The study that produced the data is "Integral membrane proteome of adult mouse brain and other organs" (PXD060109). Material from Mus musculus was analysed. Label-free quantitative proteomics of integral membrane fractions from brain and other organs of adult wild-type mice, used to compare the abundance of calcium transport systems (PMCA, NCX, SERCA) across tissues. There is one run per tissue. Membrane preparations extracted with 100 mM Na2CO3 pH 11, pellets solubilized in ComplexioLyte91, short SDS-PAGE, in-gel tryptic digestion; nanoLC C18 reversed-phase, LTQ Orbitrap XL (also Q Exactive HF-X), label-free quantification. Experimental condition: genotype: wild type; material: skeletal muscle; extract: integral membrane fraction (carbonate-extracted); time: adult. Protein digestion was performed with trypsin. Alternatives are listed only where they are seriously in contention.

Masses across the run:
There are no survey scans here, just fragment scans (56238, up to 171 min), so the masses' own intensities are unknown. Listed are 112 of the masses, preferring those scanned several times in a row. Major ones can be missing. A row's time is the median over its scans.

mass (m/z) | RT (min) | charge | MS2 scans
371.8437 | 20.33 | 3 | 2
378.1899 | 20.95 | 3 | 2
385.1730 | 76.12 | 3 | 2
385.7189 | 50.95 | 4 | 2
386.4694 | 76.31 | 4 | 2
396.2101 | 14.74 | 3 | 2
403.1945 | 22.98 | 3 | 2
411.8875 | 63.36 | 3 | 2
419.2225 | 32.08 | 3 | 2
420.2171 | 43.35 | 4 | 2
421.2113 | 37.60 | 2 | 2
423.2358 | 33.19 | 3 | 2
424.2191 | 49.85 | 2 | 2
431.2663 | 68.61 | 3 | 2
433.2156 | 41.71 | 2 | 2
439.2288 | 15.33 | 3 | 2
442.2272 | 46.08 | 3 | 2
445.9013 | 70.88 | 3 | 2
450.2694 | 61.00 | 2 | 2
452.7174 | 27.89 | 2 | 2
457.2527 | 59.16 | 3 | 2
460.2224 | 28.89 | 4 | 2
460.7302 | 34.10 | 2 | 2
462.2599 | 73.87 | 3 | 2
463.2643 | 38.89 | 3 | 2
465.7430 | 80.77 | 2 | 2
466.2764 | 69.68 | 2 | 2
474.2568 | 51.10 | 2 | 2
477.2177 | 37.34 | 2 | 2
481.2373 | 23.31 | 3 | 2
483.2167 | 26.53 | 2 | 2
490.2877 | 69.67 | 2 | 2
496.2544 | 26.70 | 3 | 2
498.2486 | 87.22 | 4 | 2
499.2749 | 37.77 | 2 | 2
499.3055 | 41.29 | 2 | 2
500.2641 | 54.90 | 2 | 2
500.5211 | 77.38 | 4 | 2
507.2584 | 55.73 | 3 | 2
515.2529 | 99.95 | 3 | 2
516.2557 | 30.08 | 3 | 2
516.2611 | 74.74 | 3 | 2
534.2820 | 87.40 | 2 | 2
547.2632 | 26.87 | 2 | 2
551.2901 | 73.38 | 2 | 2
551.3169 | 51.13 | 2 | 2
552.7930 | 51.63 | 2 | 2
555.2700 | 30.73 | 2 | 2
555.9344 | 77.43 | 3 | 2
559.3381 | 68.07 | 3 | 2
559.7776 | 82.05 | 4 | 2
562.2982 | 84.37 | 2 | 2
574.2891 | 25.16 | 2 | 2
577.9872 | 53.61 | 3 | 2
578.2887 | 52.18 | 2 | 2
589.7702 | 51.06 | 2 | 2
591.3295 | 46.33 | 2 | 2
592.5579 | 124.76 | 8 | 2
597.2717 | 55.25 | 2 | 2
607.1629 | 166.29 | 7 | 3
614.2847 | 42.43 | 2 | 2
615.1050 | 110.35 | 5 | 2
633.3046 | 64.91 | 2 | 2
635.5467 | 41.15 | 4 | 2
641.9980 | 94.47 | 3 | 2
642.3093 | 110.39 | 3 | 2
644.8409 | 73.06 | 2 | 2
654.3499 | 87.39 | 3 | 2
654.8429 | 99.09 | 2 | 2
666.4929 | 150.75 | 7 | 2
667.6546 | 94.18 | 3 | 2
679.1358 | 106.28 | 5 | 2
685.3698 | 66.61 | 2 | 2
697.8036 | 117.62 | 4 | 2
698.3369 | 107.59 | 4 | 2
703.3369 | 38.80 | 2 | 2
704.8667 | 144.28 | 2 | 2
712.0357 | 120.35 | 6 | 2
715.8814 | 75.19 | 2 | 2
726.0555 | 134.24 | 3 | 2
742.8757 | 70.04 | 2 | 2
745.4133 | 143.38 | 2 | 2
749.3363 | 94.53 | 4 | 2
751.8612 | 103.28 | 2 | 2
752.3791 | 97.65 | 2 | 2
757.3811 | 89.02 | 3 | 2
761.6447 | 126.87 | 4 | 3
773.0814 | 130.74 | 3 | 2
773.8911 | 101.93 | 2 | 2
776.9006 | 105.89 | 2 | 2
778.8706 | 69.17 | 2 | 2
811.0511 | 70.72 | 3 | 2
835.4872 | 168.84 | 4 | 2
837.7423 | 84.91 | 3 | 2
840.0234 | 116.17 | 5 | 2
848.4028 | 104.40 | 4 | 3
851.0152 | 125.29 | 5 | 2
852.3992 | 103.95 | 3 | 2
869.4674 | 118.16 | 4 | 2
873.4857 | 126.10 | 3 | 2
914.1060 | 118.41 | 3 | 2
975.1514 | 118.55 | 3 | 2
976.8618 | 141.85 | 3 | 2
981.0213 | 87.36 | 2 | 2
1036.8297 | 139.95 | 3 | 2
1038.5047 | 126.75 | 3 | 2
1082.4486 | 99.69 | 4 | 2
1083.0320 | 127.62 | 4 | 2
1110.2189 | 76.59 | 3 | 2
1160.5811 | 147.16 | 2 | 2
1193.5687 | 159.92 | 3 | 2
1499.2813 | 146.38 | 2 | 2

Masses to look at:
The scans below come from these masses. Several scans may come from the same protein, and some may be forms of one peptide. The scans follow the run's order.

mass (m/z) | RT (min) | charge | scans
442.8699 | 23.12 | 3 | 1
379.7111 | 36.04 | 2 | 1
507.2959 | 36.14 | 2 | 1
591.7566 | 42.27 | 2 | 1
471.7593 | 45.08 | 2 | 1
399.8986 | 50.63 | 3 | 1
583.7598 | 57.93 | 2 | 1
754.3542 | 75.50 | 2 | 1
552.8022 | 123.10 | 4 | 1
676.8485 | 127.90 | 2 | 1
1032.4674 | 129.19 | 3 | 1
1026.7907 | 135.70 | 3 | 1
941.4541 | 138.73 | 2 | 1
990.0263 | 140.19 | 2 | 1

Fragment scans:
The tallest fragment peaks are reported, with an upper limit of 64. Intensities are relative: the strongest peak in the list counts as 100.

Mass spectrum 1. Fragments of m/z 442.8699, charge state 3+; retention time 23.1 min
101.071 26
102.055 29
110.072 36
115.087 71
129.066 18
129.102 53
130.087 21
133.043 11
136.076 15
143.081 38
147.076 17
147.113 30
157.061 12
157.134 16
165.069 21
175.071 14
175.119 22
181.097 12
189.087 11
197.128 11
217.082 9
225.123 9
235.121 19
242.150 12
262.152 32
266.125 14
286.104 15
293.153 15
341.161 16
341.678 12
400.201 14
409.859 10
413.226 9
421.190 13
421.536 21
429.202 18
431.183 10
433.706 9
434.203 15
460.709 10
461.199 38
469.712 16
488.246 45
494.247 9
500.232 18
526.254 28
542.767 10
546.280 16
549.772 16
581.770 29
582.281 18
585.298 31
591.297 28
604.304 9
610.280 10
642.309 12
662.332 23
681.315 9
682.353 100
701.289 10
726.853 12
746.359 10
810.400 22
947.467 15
Fragment assignments: 147.113 y1 | 610.280 y4 | 681.315 y5 | 341.161 y5²⁺ | 469.712 y7²⁺ | 526.254 y8²⁺ | 129.102 y1-H2O | 130.087 y1-NH3 | 546.280 y4-CH4SO | 746.359 y6-CH4SO | 460.709 y7-H2O²⁺ | 461.199 y7-NH3²⁺ | 581.770 y9-NH3²⁺ | 421.536 parent-CH4SO³⁺ | 101.071 Q immonium | 102.055 E immonium | 133.043 C(cam) immonium
Candidate sequences:
1. M(ox)QLQEAC(cam)M(ox)RK - 0.99
Probable co-eluting peptide: AASSEAAPHHQPPPESR, charge 4, m/z 442.96; its peaks: 143.081 b2 | 175.119 y1 | 262.152 y2 | 488.246 y4 | 585.298 y5 | 682.353 y6 | 947.467 y8

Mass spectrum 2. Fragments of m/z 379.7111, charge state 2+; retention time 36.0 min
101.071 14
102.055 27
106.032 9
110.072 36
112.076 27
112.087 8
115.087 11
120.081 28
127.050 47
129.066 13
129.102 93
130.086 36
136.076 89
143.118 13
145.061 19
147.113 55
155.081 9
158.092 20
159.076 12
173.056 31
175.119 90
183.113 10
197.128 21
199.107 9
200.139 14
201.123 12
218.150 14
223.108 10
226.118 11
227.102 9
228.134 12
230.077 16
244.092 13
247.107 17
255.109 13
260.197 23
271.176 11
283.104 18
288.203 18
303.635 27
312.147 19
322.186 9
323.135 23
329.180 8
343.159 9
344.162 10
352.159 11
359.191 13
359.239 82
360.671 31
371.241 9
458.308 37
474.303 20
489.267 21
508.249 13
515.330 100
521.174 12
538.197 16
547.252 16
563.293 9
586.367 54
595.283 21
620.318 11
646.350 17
Fragment assignments: 175.119 y1 | 288.203 y2 | 359.239 y3 | 458.308 y4 | 515.330 y5 | 586.367 y6 | 173.056 b2 | 244.092 b3 | 158.092 y1-NH3 | 271.176 y2-NH3 | 283.104 b4-H2O | 145.061 a2 | 228.134 internal AGV | 343.159 internal DAGV | 112.087 R-NH3 immonium
Candidate sequences:
1. GDAGVALR - 0.99

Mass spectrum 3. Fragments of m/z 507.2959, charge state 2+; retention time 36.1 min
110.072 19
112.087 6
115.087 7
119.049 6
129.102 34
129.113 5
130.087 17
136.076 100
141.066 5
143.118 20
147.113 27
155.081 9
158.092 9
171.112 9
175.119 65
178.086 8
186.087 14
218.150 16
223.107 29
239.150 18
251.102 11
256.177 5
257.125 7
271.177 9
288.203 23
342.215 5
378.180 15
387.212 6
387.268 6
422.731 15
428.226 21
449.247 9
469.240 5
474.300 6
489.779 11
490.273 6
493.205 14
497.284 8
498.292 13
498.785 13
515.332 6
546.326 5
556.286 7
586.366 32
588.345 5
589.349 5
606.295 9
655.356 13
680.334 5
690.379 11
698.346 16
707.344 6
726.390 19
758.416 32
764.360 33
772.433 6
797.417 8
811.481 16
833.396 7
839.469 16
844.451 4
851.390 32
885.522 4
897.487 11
Compared with scan 2, this peptide measures about 255.17 Da heavier. Shared peaks include that scan's y1, y2, y5 and y6. Shifted by that mass: that scan's b2 to 428.226 (b4 here).
Fragment assignments: 175.119 y1 | 288.203 y2 | 515.332 y5 | 586.366 y6 | 758.416 y8 | 256.177 b2 | 428.226 b4 | 556.286 b6 | 655.356 b7 | 726.390 b8 | 839.469 b9 | 158.092 y1-NH3 | 271.177 y2-NH3 | 342.215 y3-NH3 | 897.487 y9-NH3 | 449.247 y9-NH3²⁺ | 239.150 b2-NH3 | 811.481 a9 | 498.292 parent-H2O²⁺ | 498.785 parent-NH3²⁺ | 112.087 R-NH3 immonium | 129.113 R immonium
Candidate sequences:
1. VRGDAGVALR - 0.99
Probable co-eluting peptide: YSGTLDC(cam)AK, charge 2, m/z 507.73; its peaks: 147.113 y1 | 218.150 y2 | 251.102 b2 | 378.180 y3 | 493.205 y4 | 606.295 y5 | 707.344 y6 | 764.360 y7 | 851.390 y8

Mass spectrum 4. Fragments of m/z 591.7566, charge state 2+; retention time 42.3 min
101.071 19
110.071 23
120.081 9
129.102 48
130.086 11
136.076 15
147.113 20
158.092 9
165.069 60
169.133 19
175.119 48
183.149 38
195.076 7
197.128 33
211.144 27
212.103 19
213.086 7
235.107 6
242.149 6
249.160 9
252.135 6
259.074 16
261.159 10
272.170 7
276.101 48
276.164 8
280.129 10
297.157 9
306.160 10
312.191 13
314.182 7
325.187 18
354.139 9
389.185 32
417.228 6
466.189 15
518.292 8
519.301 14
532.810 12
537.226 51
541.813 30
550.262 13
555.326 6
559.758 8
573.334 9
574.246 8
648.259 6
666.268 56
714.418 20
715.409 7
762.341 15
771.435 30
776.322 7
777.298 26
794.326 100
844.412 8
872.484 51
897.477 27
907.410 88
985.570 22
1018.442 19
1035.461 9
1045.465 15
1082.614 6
Fragment assignments: 175.119 y1 | 306.160 y2 | 466.189 y3 | 537.226 y4 | 666.268 y5 | 794.326 y6 | 907.410 y7 | 1035.461 y8 | 276.101 b2 | 389.185 b3 | 158.092 y1-NH3 | 648.259 y5-H2O | 776.322 y6-H2O | 777.298 y6-NH3 | 1018.442 y8-NH3 | 212.103 b2-CH4SO | 259.074 b2-NH3 | 325.187 b3-CH4SO | 559.758 parent-CH4SO²⁺ | 242.149 internal QL | 101.071 Q immonium
Candidate sequences:
1. M(ox)QLQEAC(cam)MR - 0.99

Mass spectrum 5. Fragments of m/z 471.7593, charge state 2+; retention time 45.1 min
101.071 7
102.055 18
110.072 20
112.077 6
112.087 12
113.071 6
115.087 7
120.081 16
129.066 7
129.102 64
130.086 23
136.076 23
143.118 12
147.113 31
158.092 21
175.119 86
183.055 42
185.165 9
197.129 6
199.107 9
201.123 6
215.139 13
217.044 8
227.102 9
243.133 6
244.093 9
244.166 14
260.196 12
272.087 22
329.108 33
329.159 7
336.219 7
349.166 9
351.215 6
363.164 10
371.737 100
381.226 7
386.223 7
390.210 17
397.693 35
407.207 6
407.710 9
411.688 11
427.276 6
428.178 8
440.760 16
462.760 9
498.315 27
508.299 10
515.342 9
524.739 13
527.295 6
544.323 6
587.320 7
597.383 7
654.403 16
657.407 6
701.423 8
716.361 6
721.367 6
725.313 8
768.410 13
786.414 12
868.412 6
Fragment assignments: 175.119 y1 | 515.342 y4 | 336.219 y6²⁺ | 371.737 y7²⁺ | 272.087 b3 | 329.108 b4 | 428.178 b5 | 158.092 y1-NH3 | 427.276 y3-NH3 | 498.315 y4-NH3 | 597.383 y5-NH3 | 654.403 y6-NH3 | 244.093 a3 | 112.087 R-NH3 immonium
Candidate sequences:
1. (fo)-GDAGVALRR - 0.85
2. something unlisted - 0.15

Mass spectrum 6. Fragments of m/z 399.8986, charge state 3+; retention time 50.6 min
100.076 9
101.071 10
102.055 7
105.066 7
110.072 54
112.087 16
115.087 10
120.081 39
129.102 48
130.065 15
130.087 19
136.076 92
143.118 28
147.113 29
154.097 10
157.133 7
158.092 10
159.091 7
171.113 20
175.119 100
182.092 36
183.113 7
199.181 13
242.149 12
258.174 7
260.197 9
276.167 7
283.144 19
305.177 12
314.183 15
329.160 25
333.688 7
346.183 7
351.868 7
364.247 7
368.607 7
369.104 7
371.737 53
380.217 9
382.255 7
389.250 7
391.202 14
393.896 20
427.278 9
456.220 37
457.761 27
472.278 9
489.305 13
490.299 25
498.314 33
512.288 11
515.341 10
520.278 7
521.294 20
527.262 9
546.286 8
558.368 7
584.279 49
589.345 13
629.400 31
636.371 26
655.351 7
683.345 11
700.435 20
Against scan 5, this peptide measures about 255.17 Da heavier. Recurring here: that scan's y1, y4 and y7²⁺. Moved by the same mass: scan 5's b3 to 527.262 (b5 here), b4 to 584.279 (b6 here), b5 to 683.345 (b7 here).
Fragment assignments: 175.119 y1 | 515.341 y4 | 258.174 y4²⁺ | 371.737 y7²⁺ | 457.761 y9²⁺ | 456.220 b4 | 527.262 b5 | 584.279 b6 | 683.345 b7 | 512.288 b10²⁺ | 158.092 y1-NH3 | 427.278 y3-NH3 | 498.314 y4-NH3 | 100.076 a1 | 655.351 a7 | 393.896 parent-H2O³⁺ | 112.087 R-NH3 immonium
Candidate sequences:
1. (fo)-VRGDAGVALRR - 0.75
2. something unlisted - 0.25

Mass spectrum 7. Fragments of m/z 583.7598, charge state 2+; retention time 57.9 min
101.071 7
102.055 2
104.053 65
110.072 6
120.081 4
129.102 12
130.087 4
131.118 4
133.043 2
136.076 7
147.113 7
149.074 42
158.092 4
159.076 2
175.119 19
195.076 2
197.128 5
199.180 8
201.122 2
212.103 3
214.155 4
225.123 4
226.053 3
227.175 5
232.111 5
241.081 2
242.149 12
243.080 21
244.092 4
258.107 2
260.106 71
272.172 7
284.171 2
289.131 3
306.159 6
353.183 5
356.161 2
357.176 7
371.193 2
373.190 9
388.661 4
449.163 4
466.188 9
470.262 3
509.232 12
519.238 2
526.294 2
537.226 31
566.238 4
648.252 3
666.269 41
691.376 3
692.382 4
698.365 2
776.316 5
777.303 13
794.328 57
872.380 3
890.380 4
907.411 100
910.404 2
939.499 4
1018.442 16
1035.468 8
Against scan 4, this peptide measures about 15.99 Da lighter. The peaks in common include scan 4's y1, y2, y3, y4, y5, y6, y7 and y8. Shifted by that mass: that scan's b2 to 260.106, b3 to 373.190.
Fragment assignments: 175.119 y1 | 306.159 y2 | 466.188 y3 | 537.226 y4 | 666.269 y5 | 794.328 y6 | 907.411 y7 | 1035.468 y8 | 260.106 b2 | 373.190 b3 | 158.092 y1-NH3 | 289.131 y2-NH3 | 449.163 y3-NH3 | 648.252 y5-H2O | 776.316 y6-H2O | 777.303 y6-NH3 | 388.661 y6-H2O²⁺ | 890.380 y7-NH3 | 1018.442 y8-NH3 | 509.232 y8-H2O²⁺ | 243.080 b2-NH3 | 356.161 b3-NH3 | 232.111 a2 | 214.155 internal QL-CO | 242.149 internal QL | 258.107 internal QE | 353.183 internal LQE-H2O | 371.193 internal LQE | 101.071 Q immonium | 102.055 E immonium | 104.053 M immonium | 133.043 C(cam) immonium
Candidate sequences:
1. MQLQEAC(cam)MR - 0.99

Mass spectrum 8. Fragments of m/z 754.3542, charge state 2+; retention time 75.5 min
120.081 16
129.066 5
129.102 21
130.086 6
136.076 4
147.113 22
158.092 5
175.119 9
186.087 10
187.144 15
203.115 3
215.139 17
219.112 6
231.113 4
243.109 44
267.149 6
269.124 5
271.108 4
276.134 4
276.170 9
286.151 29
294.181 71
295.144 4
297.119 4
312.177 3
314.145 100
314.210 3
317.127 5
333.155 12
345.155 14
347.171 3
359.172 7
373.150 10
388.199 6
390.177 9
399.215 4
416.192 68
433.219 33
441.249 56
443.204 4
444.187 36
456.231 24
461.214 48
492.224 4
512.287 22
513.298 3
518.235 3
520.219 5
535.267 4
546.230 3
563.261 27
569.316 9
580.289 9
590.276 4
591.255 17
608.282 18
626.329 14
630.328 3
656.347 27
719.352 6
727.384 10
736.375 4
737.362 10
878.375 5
Fragment assignments: 175.119 y1 | 312.177 y2 | 456.231 y4 | 569.316 y5 | 656.347 y6 | 727.384 y7 | 878.375 y8 | 215.139 b2 | 314.210 b3 | 630.328 b6 | 158.092 y1-NH3 | 187.144 a2
Candidate sequences:
1. TLVC(cam)GVC(triox)ASLGSHR - 0.40
2. something unlisted - 0.60

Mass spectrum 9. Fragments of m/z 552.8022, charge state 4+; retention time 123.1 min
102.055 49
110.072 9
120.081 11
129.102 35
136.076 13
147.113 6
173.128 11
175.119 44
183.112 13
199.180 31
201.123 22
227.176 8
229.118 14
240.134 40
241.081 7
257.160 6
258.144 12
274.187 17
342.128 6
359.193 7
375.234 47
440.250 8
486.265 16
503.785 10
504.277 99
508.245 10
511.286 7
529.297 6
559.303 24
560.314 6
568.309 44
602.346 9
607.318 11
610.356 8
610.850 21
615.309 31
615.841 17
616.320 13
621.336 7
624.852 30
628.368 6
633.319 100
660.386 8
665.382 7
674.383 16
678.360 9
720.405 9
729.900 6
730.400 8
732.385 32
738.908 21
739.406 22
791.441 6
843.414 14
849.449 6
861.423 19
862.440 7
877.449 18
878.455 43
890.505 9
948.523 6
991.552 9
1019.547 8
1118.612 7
Fragment assignments: 175.119 y1 | 274.187 y2 | 375.234 y3 | 504.277 y4 | 633.319 y5 | 732.385 y6 | 861.423 y7 | 258.144 b2 | 359.193 b3 | 529.297 b5 | 628.368 b6 | 568.309 b10²⁺ | 624.852 b11²⁺ | 674.383 b12²⁺ | 738.908 b13²⁺ | 257.160 y2-NH3 | 486.265 y4-H2O | 615.309 y5-H2O | 843.414 y7-H2O | 240.134 b2-H2O | 440.250 b4-H2O | 511.286 b5-H2O | 610.356 b6-H2O | 559.303 b10-H2O²⁺ | 615.841 b11-H2O²⁺ | 665.382 b12-H2O²⁺ | 729.900 b13-H2O²⁺ | 730.400 b13-NH3²⁺ | 102.055 a1 | 173.128 internal TV-CO | 183.112 internal TV-H2O | 201.123 internal TV | 229.118 internal VE | 110.072 H immonium | 739.406 b13²⁺+i
Candidate sequences:
1. EKTVAVLEHQLVEVEETVR - 0.99

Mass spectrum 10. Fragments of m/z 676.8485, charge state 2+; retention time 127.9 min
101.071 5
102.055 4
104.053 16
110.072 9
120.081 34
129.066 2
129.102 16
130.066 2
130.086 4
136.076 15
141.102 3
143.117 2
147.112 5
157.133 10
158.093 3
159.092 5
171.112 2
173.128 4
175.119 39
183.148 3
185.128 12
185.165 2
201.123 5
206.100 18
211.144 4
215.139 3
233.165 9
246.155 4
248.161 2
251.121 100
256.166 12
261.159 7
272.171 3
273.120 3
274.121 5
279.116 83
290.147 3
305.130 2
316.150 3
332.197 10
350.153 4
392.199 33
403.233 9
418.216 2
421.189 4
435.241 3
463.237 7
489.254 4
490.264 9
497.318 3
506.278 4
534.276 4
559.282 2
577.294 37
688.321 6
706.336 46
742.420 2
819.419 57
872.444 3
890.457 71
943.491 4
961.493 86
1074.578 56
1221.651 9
Fragment assignments: 175.119 y1 | 290.147 y2 | 403.233 y3 | 490.264 y4 | 577.294 y5 | 706.336 y6 | 819.419 y7 | 890.457 y8 | 961.493 y9 | 1074.578 y10 | 1221.651 y11 | 279.116 b2 | 392.199 b3 | 463.237 b4 | 534.276 b5 | 158.093 y1-NH3 | 273.120 y2-NH3 | 559.282 y5-H2O | 688.321 y6-H2O | 872.444 y8-H2O | 943.491 y9-H2O | 251.121 a2 | 435.241 a4 | 506.278 a5 | 157.133 internal LA-CO | 173.128 internal SL-CO | 185.128 internal LA | 201.123 internal SL | 233.165 internal FL-CO | 256.166 internal LAA | 261.159 internal FL | 316.150 internal SLD | 332.197 internal FLA | 102.055 E immonium | 104.053 M immonium | 120.081 F immonium
Candidate sequences:
1. MFLAALESSLDR - 0.99

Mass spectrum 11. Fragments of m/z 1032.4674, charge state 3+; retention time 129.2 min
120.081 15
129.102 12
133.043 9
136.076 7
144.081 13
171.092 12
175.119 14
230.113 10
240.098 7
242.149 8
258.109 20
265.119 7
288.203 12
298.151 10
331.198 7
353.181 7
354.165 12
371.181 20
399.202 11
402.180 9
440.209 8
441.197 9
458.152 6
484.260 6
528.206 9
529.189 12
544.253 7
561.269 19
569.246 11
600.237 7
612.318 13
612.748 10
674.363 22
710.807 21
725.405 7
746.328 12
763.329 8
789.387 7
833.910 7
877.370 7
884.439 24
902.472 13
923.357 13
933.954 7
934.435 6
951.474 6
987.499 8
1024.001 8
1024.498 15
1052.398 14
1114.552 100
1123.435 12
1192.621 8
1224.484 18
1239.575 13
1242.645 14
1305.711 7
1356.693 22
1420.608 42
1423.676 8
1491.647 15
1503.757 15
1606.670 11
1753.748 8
Fragment assignments: 175.119 y1 | 569.246 y4 | 763.329 y6 | 923.357 y7 | 1052.398 y8 | 1123.435 y9 | 1224.484 y10 | 612.748 y10²⁺ | 1420.608 y12 | 710.807 y12²⁺ | 1491.647 y13 | 746.328 y13²⁺ | 1606.670 y14 | 1753.748 y15 | 877.370 y15²⁺ | 1239.575 y21²⁺ | 258.109 b2 | 240.098 b2-H2O | 353.181 b3-H2O | 354.165 b3-NH3 | 440.209 b4-H2O | 441.197 b4-NH3 | 600.237 b5-H2O | 230.113 a2 | 402.180 internal C(cam)LQ | 484.260 internal PLC(cam)L | 612.318 internal PLC(cam)LQ | 725.405 internal PLC(cam)LQL | 120.081 F immonium | 133.043 C(cam) immonium
Candidate sequences:
1. QELSC(cam)PLC(cam)LQLFDAPVTAEC(cam)GHSFC(cam)R - 0.99

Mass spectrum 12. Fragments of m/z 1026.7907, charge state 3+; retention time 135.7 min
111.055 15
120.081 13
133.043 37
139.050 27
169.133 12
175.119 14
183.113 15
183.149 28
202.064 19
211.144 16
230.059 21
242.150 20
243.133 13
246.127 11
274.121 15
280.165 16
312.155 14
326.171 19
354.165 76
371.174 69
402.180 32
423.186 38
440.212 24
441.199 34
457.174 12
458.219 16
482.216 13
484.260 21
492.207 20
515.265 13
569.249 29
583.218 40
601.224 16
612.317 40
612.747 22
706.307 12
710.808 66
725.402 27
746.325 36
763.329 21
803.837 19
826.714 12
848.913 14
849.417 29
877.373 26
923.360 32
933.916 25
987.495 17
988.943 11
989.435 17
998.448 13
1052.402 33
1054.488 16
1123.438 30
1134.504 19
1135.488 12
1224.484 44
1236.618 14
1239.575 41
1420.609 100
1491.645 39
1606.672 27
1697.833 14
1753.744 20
Compared with scan 11, the neutral mass is about 17.03 Da lighter. Shared peaks include scan 11's y12, y12²⁺, y13, y13²⁺, y14, y15, y15²⁺ and y21²⁺.
Fragment assignments: 175.119 y1 | 482.216 y3 | 569.249 y4 | 706.307 y5 | 763.329 y6 | 923.360 y7 | 1052.402 y8 | 1123.438 y9 | 1224.484 y10 | 612.747 y10²⁺ | 1420.609 y12 | 710.808 y12²⁺ | 1491.645 y13 | 746.325 y13²⁺ | 1606.672 y14 | 803.837 y14²⁺ | 1753.744 y15 | 877.373 y15²⁺ | 933.916 y16²⁺ | 1054.488 y18²⁺ | 1134.504 y19²⁺ | 1239.575 y21²⁺ | 354.165 b3 | 441.199 b4 | 601.224 b5 | 988.943 y17-H2O²⁺ | 989.435 y17-NH3²⁺ | 423.186 b4-H2O | 583.218 b5-H2O | 326.171 a3 | 183.149 internal PL-CO | 211.144 internal PL | 242.150 internal LQ | 243.133 internal EL | 246.127 internal LC(cam)-CO | 274.121 internal LC(cam) | 371.174 internal C(cam)PL | 402.180 internal C(cam)LQ | 484.260 internal PLC(cam)L | 515.265 internal LC(cam)LQ | 612.317 internal PLC(cam)LQ | 725.402 internal PLC(cam)LQL | 120.081 F immonium | 133.043 C(cam) immonium
Candidate sequences:
1. (pyro)-QELSC(cam)PLC(cam)LQLFDAPVTAEC(cam)GHSFC(cam)R - 0.99

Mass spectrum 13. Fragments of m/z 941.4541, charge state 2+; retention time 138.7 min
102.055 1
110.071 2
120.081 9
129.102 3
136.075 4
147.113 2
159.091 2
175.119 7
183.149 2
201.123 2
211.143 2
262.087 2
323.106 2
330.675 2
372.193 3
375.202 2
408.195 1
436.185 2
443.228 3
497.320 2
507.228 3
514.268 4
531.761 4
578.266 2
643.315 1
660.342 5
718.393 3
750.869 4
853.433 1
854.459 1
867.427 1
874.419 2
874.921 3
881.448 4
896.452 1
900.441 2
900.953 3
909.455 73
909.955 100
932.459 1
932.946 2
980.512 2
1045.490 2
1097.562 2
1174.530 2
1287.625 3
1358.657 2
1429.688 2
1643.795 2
Fragment assignments: 175.119 y1 | 375.202 y3 | 660.342 y5 | 531.761 y9²⁺ | 323.106 b2 | 436.185 b3 | 507.228 b4 | 578.266 b5 | 643.315 y5-NH3 | 1045.490 y9-NH3 | 1174.530 y10-NH3 | 1287.625 y11-NH3 | 1358.657 y12-NH3 | 1429.688 y13-NH3 | 372.193 b3-CH4SO | 443.228 b4-CH4SO | 514.268 b5-CH4SO | 1643.795 b15-CH4SO | 408.195 a3 | 909.455 parent-CH4SO²⁺ | 932.946 parent-NH3²⁺ | 102.055 E immonium | 120.081 F immonium | 909.955 parent-CH4SO²⁺+i
Candidate sequences:
1. (fo)-M(ox)FLAALESSLDREAER - 0.90

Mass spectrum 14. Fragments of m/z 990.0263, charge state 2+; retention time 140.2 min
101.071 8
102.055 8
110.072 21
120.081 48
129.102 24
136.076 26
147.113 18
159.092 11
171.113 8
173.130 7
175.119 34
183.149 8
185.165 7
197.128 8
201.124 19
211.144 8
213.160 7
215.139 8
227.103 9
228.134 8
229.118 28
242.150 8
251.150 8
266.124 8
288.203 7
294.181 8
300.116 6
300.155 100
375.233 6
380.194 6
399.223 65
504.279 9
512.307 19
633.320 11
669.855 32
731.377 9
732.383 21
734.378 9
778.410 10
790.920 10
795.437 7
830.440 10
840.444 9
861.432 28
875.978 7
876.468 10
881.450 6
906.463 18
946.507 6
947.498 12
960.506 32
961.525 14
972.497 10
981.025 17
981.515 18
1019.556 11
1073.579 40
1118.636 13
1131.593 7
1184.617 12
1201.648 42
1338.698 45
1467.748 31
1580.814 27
Relative to scan 9, this peptide measures about 229.14 Da lighter. Recurring here: that scan's y1, y3, y4, y5, y6 and y7. Shifted by that mass: that scan's b5 to 300.155 (b3 here), b6 to 399.223 (b4 here).
Fragment assignments: 175.119 y1 | 375.233 y3 | 504.279 y4 | 633.320 y5 | 732.383 y6 | 861.432 y7 | 960.506 y8 | 1073.579 y9 | 1201.648 y10 | 1338.698 y11 | 669.855 y11²⁺ | 1467.748 y12 | 734.378 y12²⁺ | 1580.814 y13 | 790.920 y13²⁺ | 840.444 y14²⁺ | 875.978 y15²⁺ | 229.118 b2 | 300.155 b3 | 399.223 b4 | 512.307 b5 | 778.410 b7 | 906.463 b8 | 1019.556 b9 | 1118.636 b10 | 1184.617 y10-NH3 | 102.055 a1 | 201.124 a2 | 981.025 parent-H2O²⁺ | 981.515 parent-NH3²⁺ | 171.113 internal VA | 185.165 internal VL-CO | 213.160 internal VL | 242.150 internal QL | 266.124 internal HQ | 380.194 internal LEH | 101.071 Q immonium | 110.072 H immonium
Candidate sequences:
1. (fo)-TVAVLEHQLVEVEETVR - 0.75
2. T(fo)VAVLEHQLVEVEETVR - 0.10
3. something unlisted - 0.15

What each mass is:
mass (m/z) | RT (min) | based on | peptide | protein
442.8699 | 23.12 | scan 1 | M(ox)QLQEAC(cam)M(ox)RK | Trim72
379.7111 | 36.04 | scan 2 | GDAGVALR | Trim72
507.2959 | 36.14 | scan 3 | VRGDAGVALR | Trim72
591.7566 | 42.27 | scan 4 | M(ox)QLQEAC(cam)MR | Trim72
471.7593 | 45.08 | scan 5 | (fo)-GDAGVALRR | Trim72
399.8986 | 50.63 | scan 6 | (fo)-VRGDAGVALRR (uncertain) | Trim72, if the peptide is right
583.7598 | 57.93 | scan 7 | MQLQEAC(cam)MR | Trim72
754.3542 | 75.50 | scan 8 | TLVC(cam)GVC(triox)ASLGSHR (only a guess) | Trim72, if the peptide is right
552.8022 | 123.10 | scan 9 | EKTVAVLEHQLVEVEETVR | Trim72
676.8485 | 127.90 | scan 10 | MFLAALESSLDR | Trim72
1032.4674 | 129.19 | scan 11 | QELSC(cam)PLC(cam)LQLFDAPVTAEC(cam)GHSFC(cam)R | Trim72
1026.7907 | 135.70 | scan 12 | (pyro)-QELSC(cam)PLC(cam)LQLFDAPVTAEC(cam)GHSFC(cam)R | Trim72
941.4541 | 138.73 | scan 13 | (fo)-M(ox)FLAALESSLDREAER | Trim72
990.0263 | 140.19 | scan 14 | (fo)-TVAVLEHQLVEVEETVR (site uncertain) | Trim72

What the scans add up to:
- Scans 1, 2, 3, 4, 5, 7, 9, 10, 11, 12, 13 and 14: 10 peptides of Tripartite motif-containing protein 72 (Trim72, Q1XH17). These scans cover residues 10-35, 138-166 and 181-207 of its 477 residues. Scans 6 and 8 may belong here too.